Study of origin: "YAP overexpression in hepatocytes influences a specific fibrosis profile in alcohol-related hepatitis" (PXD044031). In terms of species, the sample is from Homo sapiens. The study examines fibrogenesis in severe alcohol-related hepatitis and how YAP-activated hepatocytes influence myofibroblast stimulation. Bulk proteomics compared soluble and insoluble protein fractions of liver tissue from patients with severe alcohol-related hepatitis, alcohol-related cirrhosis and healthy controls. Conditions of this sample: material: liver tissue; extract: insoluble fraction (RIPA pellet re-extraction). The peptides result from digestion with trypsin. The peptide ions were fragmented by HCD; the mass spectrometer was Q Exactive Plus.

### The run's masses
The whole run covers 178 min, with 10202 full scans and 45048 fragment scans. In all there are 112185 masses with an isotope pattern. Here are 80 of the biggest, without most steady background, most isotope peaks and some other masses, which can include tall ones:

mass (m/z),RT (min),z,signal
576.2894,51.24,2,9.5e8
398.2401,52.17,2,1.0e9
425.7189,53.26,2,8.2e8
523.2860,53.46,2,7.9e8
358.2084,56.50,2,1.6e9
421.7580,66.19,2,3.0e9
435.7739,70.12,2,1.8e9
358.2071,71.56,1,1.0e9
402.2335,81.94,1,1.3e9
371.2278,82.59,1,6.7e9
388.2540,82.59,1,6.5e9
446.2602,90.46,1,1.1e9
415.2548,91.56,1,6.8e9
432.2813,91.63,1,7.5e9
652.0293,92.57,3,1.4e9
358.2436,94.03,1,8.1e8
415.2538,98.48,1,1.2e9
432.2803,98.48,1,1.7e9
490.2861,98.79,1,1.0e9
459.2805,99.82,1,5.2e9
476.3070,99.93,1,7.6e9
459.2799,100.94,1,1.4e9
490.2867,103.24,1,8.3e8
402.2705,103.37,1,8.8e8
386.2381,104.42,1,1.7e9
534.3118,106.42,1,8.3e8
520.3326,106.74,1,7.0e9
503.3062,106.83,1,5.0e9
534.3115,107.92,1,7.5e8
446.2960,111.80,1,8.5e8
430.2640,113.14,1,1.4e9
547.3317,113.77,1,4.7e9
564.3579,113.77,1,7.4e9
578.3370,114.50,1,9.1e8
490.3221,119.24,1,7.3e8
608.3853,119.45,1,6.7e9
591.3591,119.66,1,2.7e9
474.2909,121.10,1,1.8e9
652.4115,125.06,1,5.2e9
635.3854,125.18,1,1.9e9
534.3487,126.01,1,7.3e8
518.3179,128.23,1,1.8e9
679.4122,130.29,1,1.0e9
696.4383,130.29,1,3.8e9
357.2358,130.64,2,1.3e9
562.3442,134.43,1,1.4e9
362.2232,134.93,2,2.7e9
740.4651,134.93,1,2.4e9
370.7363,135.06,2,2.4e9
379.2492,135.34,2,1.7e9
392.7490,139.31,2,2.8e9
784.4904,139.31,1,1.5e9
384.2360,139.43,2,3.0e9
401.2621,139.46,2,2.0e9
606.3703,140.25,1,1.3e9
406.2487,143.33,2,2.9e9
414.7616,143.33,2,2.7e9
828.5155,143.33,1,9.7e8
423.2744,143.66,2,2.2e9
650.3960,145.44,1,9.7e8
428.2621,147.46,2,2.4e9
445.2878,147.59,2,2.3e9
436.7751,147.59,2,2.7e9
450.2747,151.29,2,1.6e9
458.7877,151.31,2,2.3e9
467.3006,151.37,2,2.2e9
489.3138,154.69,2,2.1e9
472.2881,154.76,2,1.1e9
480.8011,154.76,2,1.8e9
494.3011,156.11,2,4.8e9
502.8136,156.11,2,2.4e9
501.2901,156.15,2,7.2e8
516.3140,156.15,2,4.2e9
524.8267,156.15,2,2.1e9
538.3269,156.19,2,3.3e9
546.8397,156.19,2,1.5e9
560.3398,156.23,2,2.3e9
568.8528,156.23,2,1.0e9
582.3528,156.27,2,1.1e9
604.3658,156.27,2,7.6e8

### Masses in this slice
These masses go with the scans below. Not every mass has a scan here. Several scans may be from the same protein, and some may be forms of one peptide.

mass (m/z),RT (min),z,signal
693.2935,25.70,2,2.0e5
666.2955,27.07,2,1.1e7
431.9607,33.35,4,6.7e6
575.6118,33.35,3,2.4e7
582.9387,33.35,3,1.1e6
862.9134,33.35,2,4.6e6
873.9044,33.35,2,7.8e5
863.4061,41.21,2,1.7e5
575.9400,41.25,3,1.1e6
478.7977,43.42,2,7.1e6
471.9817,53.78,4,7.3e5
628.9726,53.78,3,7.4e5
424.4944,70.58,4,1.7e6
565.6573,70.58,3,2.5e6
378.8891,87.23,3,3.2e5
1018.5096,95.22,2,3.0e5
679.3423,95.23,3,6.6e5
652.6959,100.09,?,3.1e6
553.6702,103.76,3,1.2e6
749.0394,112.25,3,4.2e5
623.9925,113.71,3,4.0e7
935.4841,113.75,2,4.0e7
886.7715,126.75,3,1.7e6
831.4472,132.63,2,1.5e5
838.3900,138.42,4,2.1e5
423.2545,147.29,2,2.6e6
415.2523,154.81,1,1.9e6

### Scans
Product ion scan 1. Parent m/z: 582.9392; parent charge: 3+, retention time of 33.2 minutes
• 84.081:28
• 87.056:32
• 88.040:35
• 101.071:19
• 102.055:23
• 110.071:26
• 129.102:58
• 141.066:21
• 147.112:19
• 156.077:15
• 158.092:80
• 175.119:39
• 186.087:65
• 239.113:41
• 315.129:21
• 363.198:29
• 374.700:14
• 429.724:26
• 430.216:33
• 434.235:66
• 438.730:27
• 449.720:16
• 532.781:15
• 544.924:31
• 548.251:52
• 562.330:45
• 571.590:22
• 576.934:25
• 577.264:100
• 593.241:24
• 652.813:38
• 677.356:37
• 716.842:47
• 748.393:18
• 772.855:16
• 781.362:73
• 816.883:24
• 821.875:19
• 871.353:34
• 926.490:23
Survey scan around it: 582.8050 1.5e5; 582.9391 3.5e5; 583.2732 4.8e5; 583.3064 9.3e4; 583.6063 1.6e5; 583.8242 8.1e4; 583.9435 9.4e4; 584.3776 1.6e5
Marked peaks:
| m/z | ion |
|---|---|
| 175.119 | y_1+ |
| 363.198 | y_3+ |
| 434.235 | y_4+ |
| 562.330 | y_5+ |
| 677.356 | y_6+ |
| 748.393 | y_7+ |
| 374.700 | y_7++ |
| 438.730 | y_8++ |
| 652.813 | y_11++ |
| 716.842 | y_12++ |
| 781.362 | y_13++ |
| 816.883 | y_14++ |
| 544.924 | y_14+++ |
| 186.087 | b_2+ |
| 315.129 | b_3+ |
| 871.353 | b_7+ |
| 593.241 | b_10++ |
| 429.724 | y_8-H2O++ |
| 430.216 | y_8-NH3++ |
| 772.855 | y_13-NH3++ |
| 87.056 | a_1+ |
| 158.092 | a_2+ |
| 576.934 | parent-H2O+++ |
| 577.264 | parent-NH3+++ |
| 84.081 | imm. K-NH3 |
| 88.040 | imm. D |
| 101.071 | imm. Q |
| 102.055 | imm. E |
Interpretation: NAEQYKDQADKASTR and a sodium ion in place of a proton (+21.982 Da), position not fixed by the fragments
How sure: fairly confident
From: Myosin-9 (MYH9, P35579)

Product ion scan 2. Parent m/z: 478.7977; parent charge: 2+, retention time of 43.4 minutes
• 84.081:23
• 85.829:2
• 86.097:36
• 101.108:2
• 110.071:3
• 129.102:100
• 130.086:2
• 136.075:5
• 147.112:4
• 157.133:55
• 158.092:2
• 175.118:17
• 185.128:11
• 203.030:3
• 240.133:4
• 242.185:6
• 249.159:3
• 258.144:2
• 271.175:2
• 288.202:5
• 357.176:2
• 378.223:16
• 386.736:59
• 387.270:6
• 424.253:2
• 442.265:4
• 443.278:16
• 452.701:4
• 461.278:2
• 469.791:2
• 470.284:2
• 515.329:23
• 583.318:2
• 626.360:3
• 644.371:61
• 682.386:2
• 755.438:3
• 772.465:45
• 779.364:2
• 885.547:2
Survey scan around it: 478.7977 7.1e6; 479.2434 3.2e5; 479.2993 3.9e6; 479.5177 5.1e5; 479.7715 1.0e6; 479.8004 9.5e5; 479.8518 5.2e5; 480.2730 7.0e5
Marked peaks:
| m/z | ion |
|---|---|
| 175.118 | y_1+ |
| 288.202 | y_2+ |
| 387.270 | y_3+ |
| 515.329 | y_4+ |
| 644.371 | y_5+ |
| 772.465 | y_6+ |
| 386.736 | y_6++ |
| 885.547 | y_7+ |
| 443.278 | y_7++ |
| 185.128 | b_2+ |
| 442.265 | b_4+ |
| 158.092 | y_1-NH3+ |
| 271.175 | y_2-NH3+ |
| 626.360 | y_5-H2O+ |
| 755.438 | y_6-NH3+ |
| 378.223 | y_6-NH3++ |
| 424.253 | b_4-H2O+ |
| 157.133 | a_2+ |
| 469.791 | parent-H2O++ |
| 470.284 | parent-NH3++ |
| 240.133 | int. KE-H2O |
| 242.185 | int. LK |
| 258.144 | int. KE |
| 357.176 | int. EQV |
| 84.081 | imm. K-NH3 |
| 86.097 | imm. L/I |
| 101.108 | imm. K |
Interpretation: ALKEQVIR
How sure: confident
From: S-adenosylmethionine synthase isoform type-1 (MAT1A, Q00266)

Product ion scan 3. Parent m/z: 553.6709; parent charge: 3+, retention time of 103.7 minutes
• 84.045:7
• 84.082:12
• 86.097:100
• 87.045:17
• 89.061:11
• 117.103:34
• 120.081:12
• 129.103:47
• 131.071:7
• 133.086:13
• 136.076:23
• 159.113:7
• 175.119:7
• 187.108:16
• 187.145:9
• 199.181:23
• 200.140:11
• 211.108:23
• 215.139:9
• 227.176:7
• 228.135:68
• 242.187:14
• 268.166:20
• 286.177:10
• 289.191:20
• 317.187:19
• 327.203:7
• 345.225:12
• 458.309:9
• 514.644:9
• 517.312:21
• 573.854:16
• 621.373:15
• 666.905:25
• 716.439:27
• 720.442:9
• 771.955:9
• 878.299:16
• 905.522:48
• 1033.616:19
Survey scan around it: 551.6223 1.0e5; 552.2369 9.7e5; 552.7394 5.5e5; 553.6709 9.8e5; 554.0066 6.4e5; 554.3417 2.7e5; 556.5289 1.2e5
Marked peaks:
| m/z | ion |
|---|---|
| 175.119 | y_1+ |
| 345.225 | y_3+ |
| 458.309 | y_4+ |
| 621.373 | y_5+ |
| 720.442 | y_6+ |
| 905.522 | y_8+ |
| 1033.616 | y_9+ |
| 517.312 | y_9++ |
| 573.854 | y_10++ |
| 666.905 | y_12++ |
| 716.439 | y_13++ |
| 228.135 | b_2+ |
| 327.203 | b_3+ |
| 771.955 | y_14-NH3++ |
| 211.108 | b_2-NH3+ |
| 200.140 | a_2+ |
| 159.113 | int. VS-CO |
| 187.108 | int. VS |
| 199.181 | int. IL-CO |
| 227.176 | int. IL |
| 242.187 | int. LK |
| 268.166 | int. VSV-H2O |
| 286.177 | int. VSV |
| 84.045 | imm. Q-NH3 |
| 84.082 | imm. K-NH3 |
| 86.097 | imm. L/I |
| 136.076 | imm. Y |
Interpretation: VQVSVLKGQVYILGR
How sure: confident
From: Argininosuccinate synthase (ASS1, P00966)

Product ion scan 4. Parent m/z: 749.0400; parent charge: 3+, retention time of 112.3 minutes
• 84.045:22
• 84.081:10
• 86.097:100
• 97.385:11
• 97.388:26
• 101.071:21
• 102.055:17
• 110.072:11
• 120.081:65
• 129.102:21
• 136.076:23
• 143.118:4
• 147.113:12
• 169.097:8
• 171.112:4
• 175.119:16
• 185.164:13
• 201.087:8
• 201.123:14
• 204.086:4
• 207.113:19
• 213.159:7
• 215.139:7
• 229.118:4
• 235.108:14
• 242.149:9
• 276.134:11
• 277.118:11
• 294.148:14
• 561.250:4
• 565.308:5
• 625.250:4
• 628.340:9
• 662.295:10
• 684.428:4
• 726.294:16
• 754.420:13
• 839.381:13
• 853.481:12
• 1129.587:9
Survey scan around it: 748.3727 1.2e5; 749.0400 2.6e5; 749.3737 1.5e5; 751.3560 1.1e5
Marked peaks:
| m/z | ion |
|---|---|
| 147.113 | y_1+ |
| 294.148 | y_2+ |
| 625.250 | y_5+ |
| 726.294 | y_6+ |
| 839.381 | y_7+ |
| 754.420 | b_6+ |
| 853.481 | b_7+ |
| 565.308 | b_9++ |
| 129.102 | y_1-H2O+ |
| 277.118 | y_2-NH3+ |
| 561.250 | y_5-CH4SO+ |
| 662.295 | y_6-CH4SO+ |
| 215.139 | int. LT |
| 242.149 | int. IQ |
| 276.134 | int. FQ |
| 84.045 | imm. E-H2O |
| 84.081 | imm. K-NH3 |
| 86.097 | imm. L/I |
| 101.071 | imm. Q |
| 102.055 | imm. E |
| 120.081 | imm. F |
Interpretation: IRENIQVFEFQLTSEDM[+15.9949]K with an M+2 precursor
How sure: fairly confident
From: Aldo-keto reductase family 1 member C4 (AKR1C4, P17516)

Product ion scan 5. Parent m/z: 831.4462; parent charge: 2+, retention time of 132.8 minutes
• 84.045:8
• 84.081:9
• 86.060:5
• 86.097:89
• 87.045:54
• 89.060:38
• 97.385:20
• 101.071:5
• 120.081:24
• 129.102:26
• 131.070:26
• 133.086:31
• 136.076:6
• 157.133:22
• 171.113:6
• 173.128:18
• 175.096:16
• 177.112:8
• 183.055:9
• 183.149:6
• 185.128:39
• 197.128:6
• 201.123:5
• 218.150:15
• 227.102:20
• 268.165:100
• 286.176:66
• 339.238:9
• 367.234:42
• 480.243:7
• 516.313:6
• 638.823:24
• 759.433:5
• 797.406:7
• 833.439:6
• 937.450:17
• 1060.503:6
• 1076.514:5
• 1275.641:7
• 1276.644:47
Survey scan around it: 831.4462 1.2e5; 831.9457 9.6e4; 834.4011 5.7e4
Marked peaks: no ion series assigned
Interpretation: unknown

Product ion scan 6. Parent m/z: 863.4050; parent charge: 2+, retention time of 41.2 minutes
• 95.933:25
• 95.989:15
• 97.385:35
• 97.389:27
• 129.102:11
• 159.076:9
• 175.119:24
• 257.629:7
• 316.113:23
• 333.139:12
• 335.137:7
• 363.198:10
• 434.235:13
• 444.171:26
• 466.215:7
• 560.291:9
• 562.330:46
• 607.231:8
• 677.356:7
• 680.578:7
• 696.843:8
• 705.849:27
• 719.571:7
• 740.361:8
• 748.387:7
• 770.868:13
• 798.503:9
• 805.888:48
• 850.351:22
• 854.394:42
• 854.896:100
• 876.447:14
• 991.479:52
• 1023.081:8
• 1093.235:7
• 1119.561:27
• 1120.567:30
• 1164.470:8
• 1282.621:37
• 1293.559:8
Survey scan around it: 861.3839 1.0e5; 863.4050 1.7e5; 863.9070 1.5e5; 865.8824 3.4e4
Compared with scan 1, this peptide measures about 21.00 Da lighter. The peaks in common include scan 1's y_1+, y_3+, y_4+, y_5+, y_6+ and y_7+. Moved by the same mass: that scan's b_7+ to 850.351.
Marked peaks:
| m/z | ion |
|---|---|
| 175.119 | y_1+ |
| 363.198 | y_3+ |
| 434.235 | y_4+ |
| 562.330 | y_5+ |
| 677.356 | y_6+ |
| 748.387 | y_7+ |
| 876.447 | y_8+ |
| 991.479 | y_9+ |
| 1119.561 | y_10+ |
| 560.291 | y_10++ |
| 1282.621 | y_11+ |
| 705.849 | y_12++ |
| 805.888 | y_14++ |
| 316.113 | b_3+ |
| 444.171 | b_4+ |
| 607.231 | b_5+ |
| 850.351 | b_7+ |
| 1164.470 | b_10+ |
| 696.843 | y_12-H2O++ |
| 159.076 | a_2+ |
| 854.394 | parent-H2O++ |
| 854.896 | parent-NH3++ |
| 1120.567 | y_10+ iso1 |
Interpretation: N[+0.9840]AEQYKDQADKASTR
How sure: confident
From: Myosin-9 (MYH9, P35579)

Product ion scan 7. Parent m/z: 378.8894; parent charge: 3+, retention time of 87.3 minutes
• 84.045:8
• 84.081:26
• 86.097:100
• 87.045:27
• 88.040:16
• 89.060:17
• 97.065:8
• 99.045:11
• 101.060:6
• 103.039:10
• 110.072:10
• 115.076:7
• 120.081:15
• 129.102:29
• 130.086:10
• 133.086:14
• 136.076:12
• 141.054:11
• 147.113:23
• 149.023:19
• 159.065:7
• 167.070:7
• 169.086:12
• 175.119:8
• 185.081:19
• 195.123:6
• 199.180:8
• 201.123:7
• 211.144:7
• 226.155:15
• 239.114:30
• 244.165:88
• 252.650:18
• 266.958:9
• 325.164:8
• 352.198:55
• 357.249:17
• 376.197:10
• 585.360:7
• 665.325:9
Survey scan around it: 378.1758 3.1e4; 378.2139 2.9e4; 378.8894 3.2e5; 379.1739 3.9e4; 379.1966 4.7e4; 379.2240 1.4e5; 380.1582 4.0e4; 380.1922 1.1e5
Marked peaks:
| m/z | ion |
|---|---|
| 147.113 | y_1+ |
| 244.165 | y_2+ |
| 357.249 | y_3+ |
| 585.360 | y_5+ |
| 239.114 | b_2+ |
| 352.198 | b_3+ |
| 665.325 | b_6+ |
| 129.102 | y_1-H2O+ |
| 130.086 | y_1-NH3+ |
| 226.155 | y_2-H2O+ |
| 211.144 | int. LP |
| 84.081 | imm. K-NH3 |
| 86.097 | imm. L/I |
| 88.040 | imm. D |
| 110.072 | imm. H |
Interpretation: THLPTDLLPK
How sure: confident
From: Sulfotransferase 1B1 (SULT1B1, O43704)

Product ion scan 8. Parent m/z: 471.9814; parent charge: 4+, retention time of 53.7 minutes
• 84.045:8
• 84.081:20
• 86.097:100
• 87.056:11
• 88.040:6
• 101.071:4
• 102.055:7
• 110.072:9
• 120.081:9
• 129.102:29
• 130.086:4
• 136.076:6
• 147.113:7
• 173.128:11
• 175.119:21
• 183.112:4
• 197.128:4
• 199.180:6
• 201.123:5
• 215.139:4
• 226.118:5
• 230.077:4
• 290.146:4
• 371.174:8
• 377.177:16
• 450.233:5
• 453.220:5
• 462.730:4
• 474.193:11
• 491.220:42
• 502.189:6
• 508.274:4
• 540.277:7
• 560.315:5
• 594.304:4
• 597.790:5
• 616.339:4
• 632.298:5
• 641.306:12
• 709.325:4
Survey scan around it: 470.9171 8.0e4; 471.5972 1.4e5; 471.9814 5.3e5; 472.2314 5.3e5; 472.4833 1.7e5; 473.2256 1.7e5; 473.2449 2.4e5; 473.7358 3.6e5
Marked peaks:
| m/z | ion |
|---|---|
| 175.119 | y_1+ |
| 290.146 | y_2+ |
| 377.177 | y_3+ |
| 491.220 | y_4+ |
| 709.325 | b_7+ |
| 540.277 | b_10++ |
| 597.790 | b_11++ |
| 641.306 | b_12++ |
| 474.193 | y_4-NH3+ |
| 226.118 | b_2-H2O+ |
| 632.298 | b_12-H2O++ |
| 88.040 | a_1+ |
| 173.128 | int. SL-CO |
| 183.112 | int. SL-H2O |
| 201.123 | int. SL |
| 84.045 | imm. E-H2O |
| 84.081 | imm. K-NH3 |
| 86.097 | imm. L/I |
| 87.056 | imm. N |
| 102.055 | imm. E |
| 110.072 | imm. H |
Interpretation: DKGHDGVKELDSLNSDR
How sure: confident
From: D-beta-hydroxybutyrate dehydrogenase, mitochondrial (BDH1, Q02338)

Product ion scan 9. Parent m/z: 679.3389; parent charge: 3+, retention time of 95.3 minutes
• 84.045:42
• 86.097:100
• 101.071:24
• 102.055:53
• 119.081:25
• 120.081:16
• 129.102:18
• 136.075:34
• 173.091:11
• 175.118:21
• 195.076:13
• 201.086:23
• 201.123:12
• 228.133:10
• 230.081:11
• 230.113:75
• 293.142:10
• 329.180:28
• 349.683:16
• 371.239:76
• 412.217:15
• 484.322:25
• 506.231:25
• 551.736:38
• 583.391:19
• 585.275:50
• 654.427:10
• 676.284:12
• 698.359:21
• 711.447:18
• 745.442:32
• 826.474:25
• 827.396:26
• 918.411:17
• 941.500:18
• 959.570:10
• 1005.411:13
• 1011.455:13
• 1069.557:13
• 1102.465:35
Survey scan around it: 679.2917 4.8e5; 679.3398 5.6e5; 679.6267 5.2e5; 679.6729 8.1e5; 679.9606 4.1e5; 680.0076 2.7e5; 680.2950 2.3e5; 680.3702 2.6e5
Marked peaks:
| m/z | ion |
|---|---|
| 175.118 | y_1+ |
| 371.239 | y_3+ |
| 484.322 | y_4+ |
| 583.391 | y_5+ |
| 654.427 | y_6+ |
| 711.447 | y_7+ |
| 826.474 | y_8+ |
| 941.500 | y_9+ |
| 1069.557 | y_10+ |
| 230.113 | b_2+ |
| 329.180 | b_3+ |
| 412.217 | b_4-H2O+ |
| 201.123 | int. VT |
| 228.133 | int. QV |
| 84.045 | imm. Q-NH3 |
| 86.097 | imm. L/I |
| 101.071 | imm. Q |
| 136.075 | imm. Y |
Interpretation: TQVTVQYM[+15.9949]QDN[+0.9840]GAVIPVR
How sure: confident
From: S-adenosylmethionine synthase isoform type-1 (MAT1A, Q00266)

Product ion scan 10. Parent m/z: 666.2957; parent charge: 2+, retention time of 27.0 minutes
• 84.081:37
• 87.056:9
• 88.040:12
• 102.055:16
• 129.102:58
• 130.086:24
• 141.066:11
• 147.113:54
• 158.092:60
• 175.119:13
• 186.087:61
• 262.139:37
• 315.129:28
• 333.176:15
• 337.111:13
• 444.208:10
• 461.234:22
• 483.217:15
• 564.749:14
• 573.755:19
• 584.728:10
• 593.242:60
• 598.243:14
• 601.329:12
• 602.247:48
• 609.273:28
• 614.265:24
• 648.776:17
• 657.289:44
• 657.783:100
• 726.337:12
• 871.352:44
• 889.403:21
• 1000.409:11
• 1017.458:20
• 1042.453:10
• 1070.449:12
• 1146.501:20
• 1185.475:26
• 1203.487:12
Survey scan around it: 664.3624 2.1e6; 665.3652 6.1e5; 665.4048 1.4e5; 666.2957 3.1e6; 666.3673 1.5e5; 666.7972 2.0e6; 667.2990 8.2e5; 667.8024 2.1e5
Relative to scan 1, the neutral mass is about 415.22 Da lighter. Recurring here: that scan's b_2+, b_3+, b_7+ and b_10++. Moved by the same mass, divided by the ion's charge: scan 1's y_5+ to 147.113 (y_1+ here), y_6+ to 262.139 (y_2+ here), y_7+ to 333.176 (y_3+ here), y_13++ to 573.755 (y_9++ here), y_14++ to 609.273 (y_10++ here).
Marked peaks:
| m/z | ion |
|---|---|
| 147.113 | y_1+ |
| 262.139 | y_2+ |
| 333.176 | y_3+ |
| 461.234 | y_4+ |
| 598.243 | y_5+ |
| 726.337 | y_6+ |
| 889.403 | y_7+ |
| 1017.458 | y_8+ |
| 1146.501 | y_9+ |
| 573.755 | y_9++ |
| 609.273 | y_10++ |
| 186.087 | b_2+ |
| 315.129 | b_3+ |
| 871.352 | b_7+ |
| 1070.449 | b_9+ |
| 1185.475 | b_10+ |
| 593.242 | b_10++ |
| 129.102 | y_1-H2O+ |
| 130.086 | y_1-NH3+ |
| 444.208 | y_4-NH3+ |
| 564.749 | y_9-H2O++ |
| 584.728 | b_10-NH3++ |
| 87.056 | a_1+ |
| 158.092 | a_2+ |
| 1042.453 | a_9+ |
| 657.289 | parent-H2O++ |
| 657.783 | parent-NH3++ |
| 337.111 | int. D[+21.9819]QA |
| 84.081 | imm. K-NH3 |
| 88.040 | imm. D |
| 102.055 | imm. E |
Interpretation: NAEQYKDQADK with a sodium ion in place of a proton (+21.982 Da) (unlocalised)
How sure: fairly confident
From: Myosin-9 (MYH9, P35579)

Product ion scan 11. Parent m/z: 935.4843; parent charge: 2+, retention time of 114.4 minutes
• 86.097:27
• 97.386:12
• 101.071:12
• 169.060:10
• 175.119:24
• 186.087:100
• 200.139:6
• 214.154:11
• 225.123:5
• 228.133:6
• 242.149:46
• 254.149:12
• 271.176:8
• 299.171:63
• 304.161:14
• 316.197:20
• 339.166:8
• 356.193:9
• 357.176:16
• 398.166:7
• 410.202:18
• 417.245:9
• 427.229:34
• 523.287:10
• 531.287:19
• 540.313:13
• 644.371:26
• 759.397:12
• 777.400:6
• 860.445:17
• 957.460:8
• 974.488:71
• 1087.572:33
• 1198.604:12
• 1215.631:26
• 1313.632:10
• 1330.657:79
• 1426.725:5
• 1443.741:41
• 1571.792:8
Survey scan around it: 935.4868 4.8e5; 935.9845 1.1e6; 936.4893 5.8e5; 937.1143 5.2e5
Marked peaks:
| m/z | ion |
|---|---|
| 175.119 | y_1+ |
| 304.161 | y_2+ |
| 417.245 | y_3+ |
| 531.287 | y_4+ |
| 644.371 | y_5+ |
| 759.397 | y_6+ |
| 860.445 | y_7+ |
| 974.488 | y_8+ |
| 1087.572 | y_9+ |
| 1215.631 | y_10+ |
| 1330.657 | y_11+ |
| 1443.741 | y_12+ |
| 1571.792 | y_13+ |
| 186.087 | b_2+ |
| 299.171 | b_3+ |
| 427.229 | b_4+ |
| 540.313 | b_5+ |
| 957.460 | y_8-NH3+ |
| 1198.604 | y_10-NH3+ |
| 1313.632 | y_11-NH3+ |
| 1426.725 | y_12-NH3+ |
| 777.400 | y_13-H2O++ |
| 169.060 | b_2-NH3+ |
| 410.202 | b_4-NH3+ |
| 523.287 | b_5-NH3+ |
| 271.176 | a_3+ |
| 200.139 | int. NL-CO |
| 214.154 | int. LQ-CO |
| 228.133 | int. NL |
| 242.149 | int. LQ |
| 356.193 | int. NLQ |
| 357.176 | int. QID |
| 86.097 | imm. L/I |
| 101.071 | imm. Q |
Interpretation: ANLQIDQINTDLNLER
How sure: confident
From: Myosin-9 (MYH9, P35579)

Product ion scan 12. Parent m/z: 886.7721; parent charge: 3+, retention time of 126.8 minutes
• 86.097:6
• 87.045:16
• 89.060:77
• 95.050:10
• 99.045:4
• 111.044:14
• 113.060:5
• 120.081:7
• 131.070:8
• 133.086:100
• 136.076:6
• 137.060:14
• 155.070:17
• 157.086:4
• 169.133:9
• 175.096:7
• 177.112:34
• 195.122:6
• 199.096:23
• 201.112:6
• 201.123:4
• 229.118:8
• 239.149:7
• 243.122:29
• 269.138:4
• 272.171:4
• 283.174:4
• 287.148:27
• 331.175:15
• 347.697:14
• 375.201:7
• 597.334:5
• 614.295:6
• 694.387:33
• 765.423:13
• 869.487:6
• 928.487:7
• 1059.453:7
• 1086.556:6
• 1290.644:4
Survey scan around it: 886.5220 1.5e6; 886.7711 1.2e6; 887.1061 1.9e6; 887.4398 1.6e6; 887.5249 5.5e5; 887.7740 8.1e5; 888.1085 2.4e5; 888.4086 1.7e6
Marked peaks:
| m/z | ion |
|---|---|
| 272.171 | y_2+ |
| 597.334 | y_5+ |
| 694.387 | y_6+ |
| 347.697 | y_6++ |
| 765.423 | y_7+ |
| 928.487 | y_8+ |
| 1086.556 | y_10+ |
| 1290.644 | y_12+ |
| 229.118 | b_2+ |
| 1059.453 | b_9+ |
| 201.123 | a_2+ |
| 375.201 | int. LGFG |
| 86.097 | imm. L/I |
| 120.081 | imm. F |
| 136.076 | imm. Y |
Interpretation: VELNDGHFM[+15.9949]PVLGFGTYAPPEVPR
How sure: fairly confident
From: Aldo-keto reductase family 1 member C4 (AKR1C4, P17516)

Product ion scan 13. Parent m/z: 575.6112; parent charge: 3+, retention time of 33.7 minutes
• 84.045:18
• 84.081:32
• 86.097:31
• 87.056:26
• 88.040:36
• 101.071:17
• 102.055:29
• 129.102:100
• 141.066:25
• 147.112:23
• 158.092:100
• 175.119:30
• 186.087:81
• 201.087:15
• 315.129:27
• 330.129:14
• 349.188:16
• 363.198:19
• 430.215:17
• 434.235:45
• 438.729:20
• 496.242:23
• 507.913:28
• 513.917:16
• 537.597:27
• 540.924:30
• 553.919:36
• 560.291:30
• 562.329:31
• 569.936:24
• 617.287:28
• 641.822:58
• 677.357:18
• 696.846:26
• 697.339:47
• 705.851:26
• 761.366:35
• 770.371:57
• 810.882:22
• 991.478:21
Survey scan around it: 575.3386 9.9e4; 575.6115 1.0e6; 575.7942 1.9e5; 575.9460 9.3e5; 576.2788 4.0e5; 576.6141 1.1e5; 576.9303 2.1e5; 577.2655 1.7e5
Relative to scan 6, this peptide measures about 0.98 Da lighter. Shared peaks include scan 6's y_1+, y_3+, y_4+, y_5+, y_6+, y_9+, y_10++ and y_12++. Shifted by that mass: scan 6's b_3+ to 315.129.
Marked peaks:
| m/z | ion |
|---|---|
| 175.119 | y_1+ |
| 363.198 | y_3+ |
| 434.235 | y_4+ |
| 562.329 | y_5+ |
| 677.357 | y_6+ |
| 438.729 | y_8++ |
| 991.478 | y_9+ |
| 496.242 | y_9++ |
| 560.291 | y_10++ |
| 641.822 | y_11++ |
| 705.851 | y_12++ |
| 770.371 | y_13++ |
| 513.917 | y_13+++ |
| 537.597 | y_14+++ |
| 186.087 | b_2+ |
| 315.129 | b_3+ |
| 430.215 | y_8-NH3++ |
| 696.846 | y_12-H2O++ |
| 697.339 | y_12-NH3++ |
| 761.366 | y_13-H2O++ |
| 87.056 | a_1+ |
| 158.092 | a_2+ |
| 569.936 | parent-NH3+++ |
| 201.087 | int. AE |
| 84.045 | imm. E-H2O |
| 84.081 | imm. K-NH3 |
| 88.040 | imm. D |
| 101.071 | imm. Q |
| 102.055 | imm. E |
Interpretation: NAEQYKDQADKASTR
How sure: confident
From: Myosin-9 (MYH9, P35579)

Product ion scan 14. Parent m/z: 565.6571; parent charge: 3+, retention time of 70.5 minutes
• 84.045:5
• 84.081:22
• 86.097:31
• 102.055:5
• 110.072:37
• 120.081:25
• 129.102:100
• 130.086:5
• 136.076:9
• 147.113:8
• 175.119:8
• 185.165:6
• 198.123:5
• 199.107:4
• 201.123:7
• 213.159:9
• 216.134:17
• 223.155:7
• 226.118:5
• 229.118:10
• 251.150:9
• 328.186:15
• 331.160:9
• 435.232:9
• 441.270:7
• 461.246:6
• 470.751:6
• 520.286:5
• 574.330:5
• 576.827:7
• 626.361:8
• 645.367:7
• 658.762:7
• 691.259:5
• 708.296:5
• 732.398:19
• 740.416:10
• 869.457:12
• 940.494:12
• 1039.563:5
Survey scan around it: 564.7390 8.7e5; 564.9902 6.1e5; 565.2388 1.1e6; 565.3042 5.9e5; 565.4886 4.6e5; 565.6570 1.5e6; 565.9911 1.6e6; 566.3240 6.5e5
Marked peaks:
| m/z | ion |
|---|---|
| 175.119 | y_1+ |
| 461.246 | y_4+ |
| 574.330 | y_5+ |
| 645.367 | y_6+ |
| 732.398 | y_7+ |
| 869.457 | y_8+ |
| 435.232 | y_8++ |
| 940.494 | y_9+ |
| 470.751 | y_9++ |
| 1039.563 | y_10+ |
| 520.286 | y_10++ |
| 576.827 | y_11++ |
| 626.361 | y_12++ |
| 740.416 | y_14++ |
| 216.134 | b_2+ |
| 331.160 | b_3+ |
| 198.123 | b_2-H2O+ |
| 199.107 | b_2-NH3+ |
| 185.165 | int. IV-CO |
| 201.123 | int. DI-CO |
| 213.159 | int. IV |
| 229.118 | int. DI |
| 328.186 | int. DIV |
| 441.270 | int. DIVL |
| 84.045 | imm. Q-NH3 |
| 84.081 | imm. K-NH3 |
| 86.097 | imm. L/I |
| 110.072 | imm. H |
Interpretation: SKDIVLVAHSALGTQR
How sure: confident
From: Aldo-keto reductase family 1 member C4 (AKR1C4, P17516)

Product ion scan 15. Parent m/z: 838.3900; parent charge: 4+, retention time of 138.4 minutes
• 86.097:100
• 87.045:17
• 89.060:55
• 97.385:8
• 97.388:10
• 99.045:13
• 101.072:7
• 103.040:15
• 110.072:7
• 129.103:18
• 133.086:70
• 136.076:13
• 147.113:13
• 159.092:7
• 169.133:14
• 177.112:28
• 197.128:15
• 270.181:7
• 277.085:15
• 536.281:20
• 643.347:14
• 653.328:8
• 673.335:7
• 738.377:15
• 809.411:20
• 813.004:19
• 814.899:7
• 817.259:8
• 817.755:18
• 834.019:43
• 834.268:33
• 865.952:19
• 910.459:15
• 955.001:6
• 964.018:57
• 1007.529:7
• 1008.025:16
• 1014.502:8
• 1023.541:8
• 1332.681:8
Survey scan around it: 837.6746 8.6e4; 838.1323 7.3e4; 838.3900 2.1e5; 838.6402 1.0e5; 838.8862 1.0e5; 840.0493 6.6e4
Marked peaks:
| m/z | ion |
|---|---|
| 536.281 | y_4+ |
| 738.377 | y_6+ |
| 809.411 | y_7+ |
| 910.459 | y_8+ |
| 1023.541 | y_9+ |
| 1332.681 | y_12+ |
| 865.952 | y_16++ |
| 964.018 | y_18++ |
| 1007.529 | y_19++ |
| 277.085 | b_2+ |
| 955.001 | y_18-H2O++ |
| 86.097 | imm. L/I |
| 110.072 | imm. H |
| 136.076 | imm. Y |
| 1008.025 | y_19++ iso1 |
Interpretation: M[+15.9949]ETYC[+57.0215]SSGSTDTSPVIDAVTHALTATTPYTR with an M+1 precursor
How sure: fairly confident
From: D-beta-hydroxybutyrate dehydrogenase, mitochondrial (BDH1, Q02338)

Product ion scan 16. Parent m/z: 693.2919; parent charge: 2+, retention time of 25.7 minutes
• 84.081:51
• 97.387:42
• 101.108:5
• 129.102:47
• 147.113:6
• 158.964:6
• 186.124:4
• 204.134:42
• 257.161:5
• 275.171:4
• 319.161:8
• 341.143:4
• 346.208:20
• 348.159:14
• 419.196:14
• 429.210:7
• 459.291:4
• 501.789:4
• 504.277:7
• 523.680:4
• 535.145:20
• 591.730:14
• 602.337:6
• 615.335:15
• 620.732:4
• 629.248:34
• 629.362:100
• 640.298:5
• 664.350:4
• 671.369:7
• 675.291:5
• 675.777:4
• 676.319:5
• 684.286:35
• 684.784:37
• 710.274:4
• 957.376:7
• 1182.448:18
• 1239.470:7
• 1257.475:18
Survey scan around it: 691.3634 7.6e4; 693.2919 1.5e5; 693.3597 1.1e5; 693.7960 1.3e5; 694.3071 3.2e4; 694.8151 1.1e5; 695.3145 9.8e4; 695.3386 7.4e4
Marked peaks:
| m/z | ion |
|---|---|
| 147.113 | y_1+ |
| 204.134 | y_2+ |
| 319.161 | y_3+ |
| 676.319 | y_6+ |
| 957.376 | y_9+ |
| 1257.475 | y_13+ |
| 629.248 | y_13++ |
| 186.124 | b_2+ |
| 257.161 | b_3+ |
| 429.210 | b_5+ |
| 710.274 | b_8+ |
| 1182.448 | b_12+ |
| 591.730 | b_12++ |
| 1239.470 | b_13+ |
| 129.102 | y_1-H2O+ |
| 620.732 | y_13-NH3++ |
| 101.108 | a_1+ |
| 684.286 | parent-H2O++ |
| 684.784 | parent-NH3++ |
| 84.081 | imm. K-NH3 |
Interpretation: KGAGDGSDEEVDGK plus a sodium ion in place of a proton (+21.982 Da), site not determined
How sure: fairly confident
From: Myosin-9 (MYH9, P35579)

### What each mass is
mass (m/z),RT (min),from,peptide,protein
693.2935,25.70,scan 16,"KGAGDGSDEEVDGK plus a sodium ion in place of a proton (+21.982 Da), site not determined",MYH9
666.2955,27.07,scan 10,"NAEQYKDQADK plus a sodium ion in place of a proton (+21.982 Da), site not determined",MYH9
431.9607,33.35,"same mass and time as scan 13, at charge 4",NAEQYKDQADKASTR,MYH9
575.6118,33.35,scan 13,NAEQYKDQADKASTR,MYH9
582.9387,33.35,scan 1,NAEQYKDQADKASTR with a sodium ion in place of a proton (+21.982 Da); the site is not settled,MYH9
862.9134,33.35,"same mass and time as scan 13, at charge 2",NAEQYKDQADKASTR,MYH9
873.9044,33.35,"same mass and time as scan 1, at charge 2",NAEQYKDQADKASTR with a sodium ion in place of a proton (+21.982 Da); the site is not settled,MYH9
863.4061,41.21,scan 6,N[+0.9840]AEQYKDQADKASTR,MYH9
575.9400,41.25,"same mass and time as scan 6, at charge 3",N[+0.9840]AEQYKDQADKASTR,MYH9
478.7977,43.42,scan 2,ALKEQVIR,MAT1A
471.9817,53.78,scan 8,DKGHDGVKELDSLNSDR,BDH1
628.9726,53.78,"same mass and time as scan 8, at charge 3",DKGHDGVKELDSLNSDR,BDH1
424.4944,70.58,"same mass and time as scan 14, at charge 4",SKDIVLVAHSALGTQR,AKR1C4
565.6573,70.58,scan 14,SKDIVLVAHSALGTQR,AKR1C4
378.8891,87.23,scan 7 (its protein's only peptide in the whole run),THLPTDLLPK,SULT1B1 (rests on one peptide)
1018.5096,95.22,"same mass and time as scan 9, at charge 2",TQVTVQYM[+15.9949]QDN[+0.9840]GAVIPVR,MAT1A
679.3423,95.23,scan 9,TQVTVQYM[+15.9949]QDN[+0.9840]GAVIPVR,MAT1A
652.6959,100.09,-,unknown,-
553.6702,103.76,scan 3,VQVSVLKGQVYILGR,ASS1
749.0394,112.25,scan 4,IRENIQVFEFQLTSEDM[+15.9949]K with an M+2 precursor,AKR1C4
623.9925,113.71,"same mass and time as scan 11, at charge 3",ANLQIDQINTDLNLER,MYH9
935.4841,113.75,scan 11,ANLQIDQINTDLNLER,MYH9
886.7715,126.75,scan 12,VELNDGHFM[+15.9949]PVLGFGTYAPPEVPR,AKR1C4
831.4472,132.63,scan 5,unknown,-
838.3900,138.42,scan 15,M[+15.9949]ETYC[+57.0215]SSGSTDTSPVIDAVTHALTATTPYTR with an M+1 precursor,BDH1
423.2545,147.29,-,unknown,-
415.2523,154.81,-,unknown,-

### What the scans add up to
- Scans 1, 6, 10, 11, 13 and 16: 4 peptides of Myosin-9 (MYH9, P35579). These scans cover residues 1755-1770, 1857-1871 and 1937-1950 of its 1960 residues.
- Scans 2 and 9: 2 peptides of S-adenosylmethionine synthase isoform type-1 (MAT1A, Q00266). These scans cover residues 182-199 and 221-228 of its 395 residues.
- Scans 4, 12 and 14: 3 peptides of Aldo-keto reductase family 1 member C4 (AKR1C4, P17516). These scans cover residues 8-31, 208-223 and 277-294 of its 323 residues.
- Scans 8 and 15: 2 peptides of D-beta-hydroxybutyrate dehydrogenase, mitochondrial (BDH1, Q02338). These scans cover residues 90-106 and 284-314 of its 343 residues.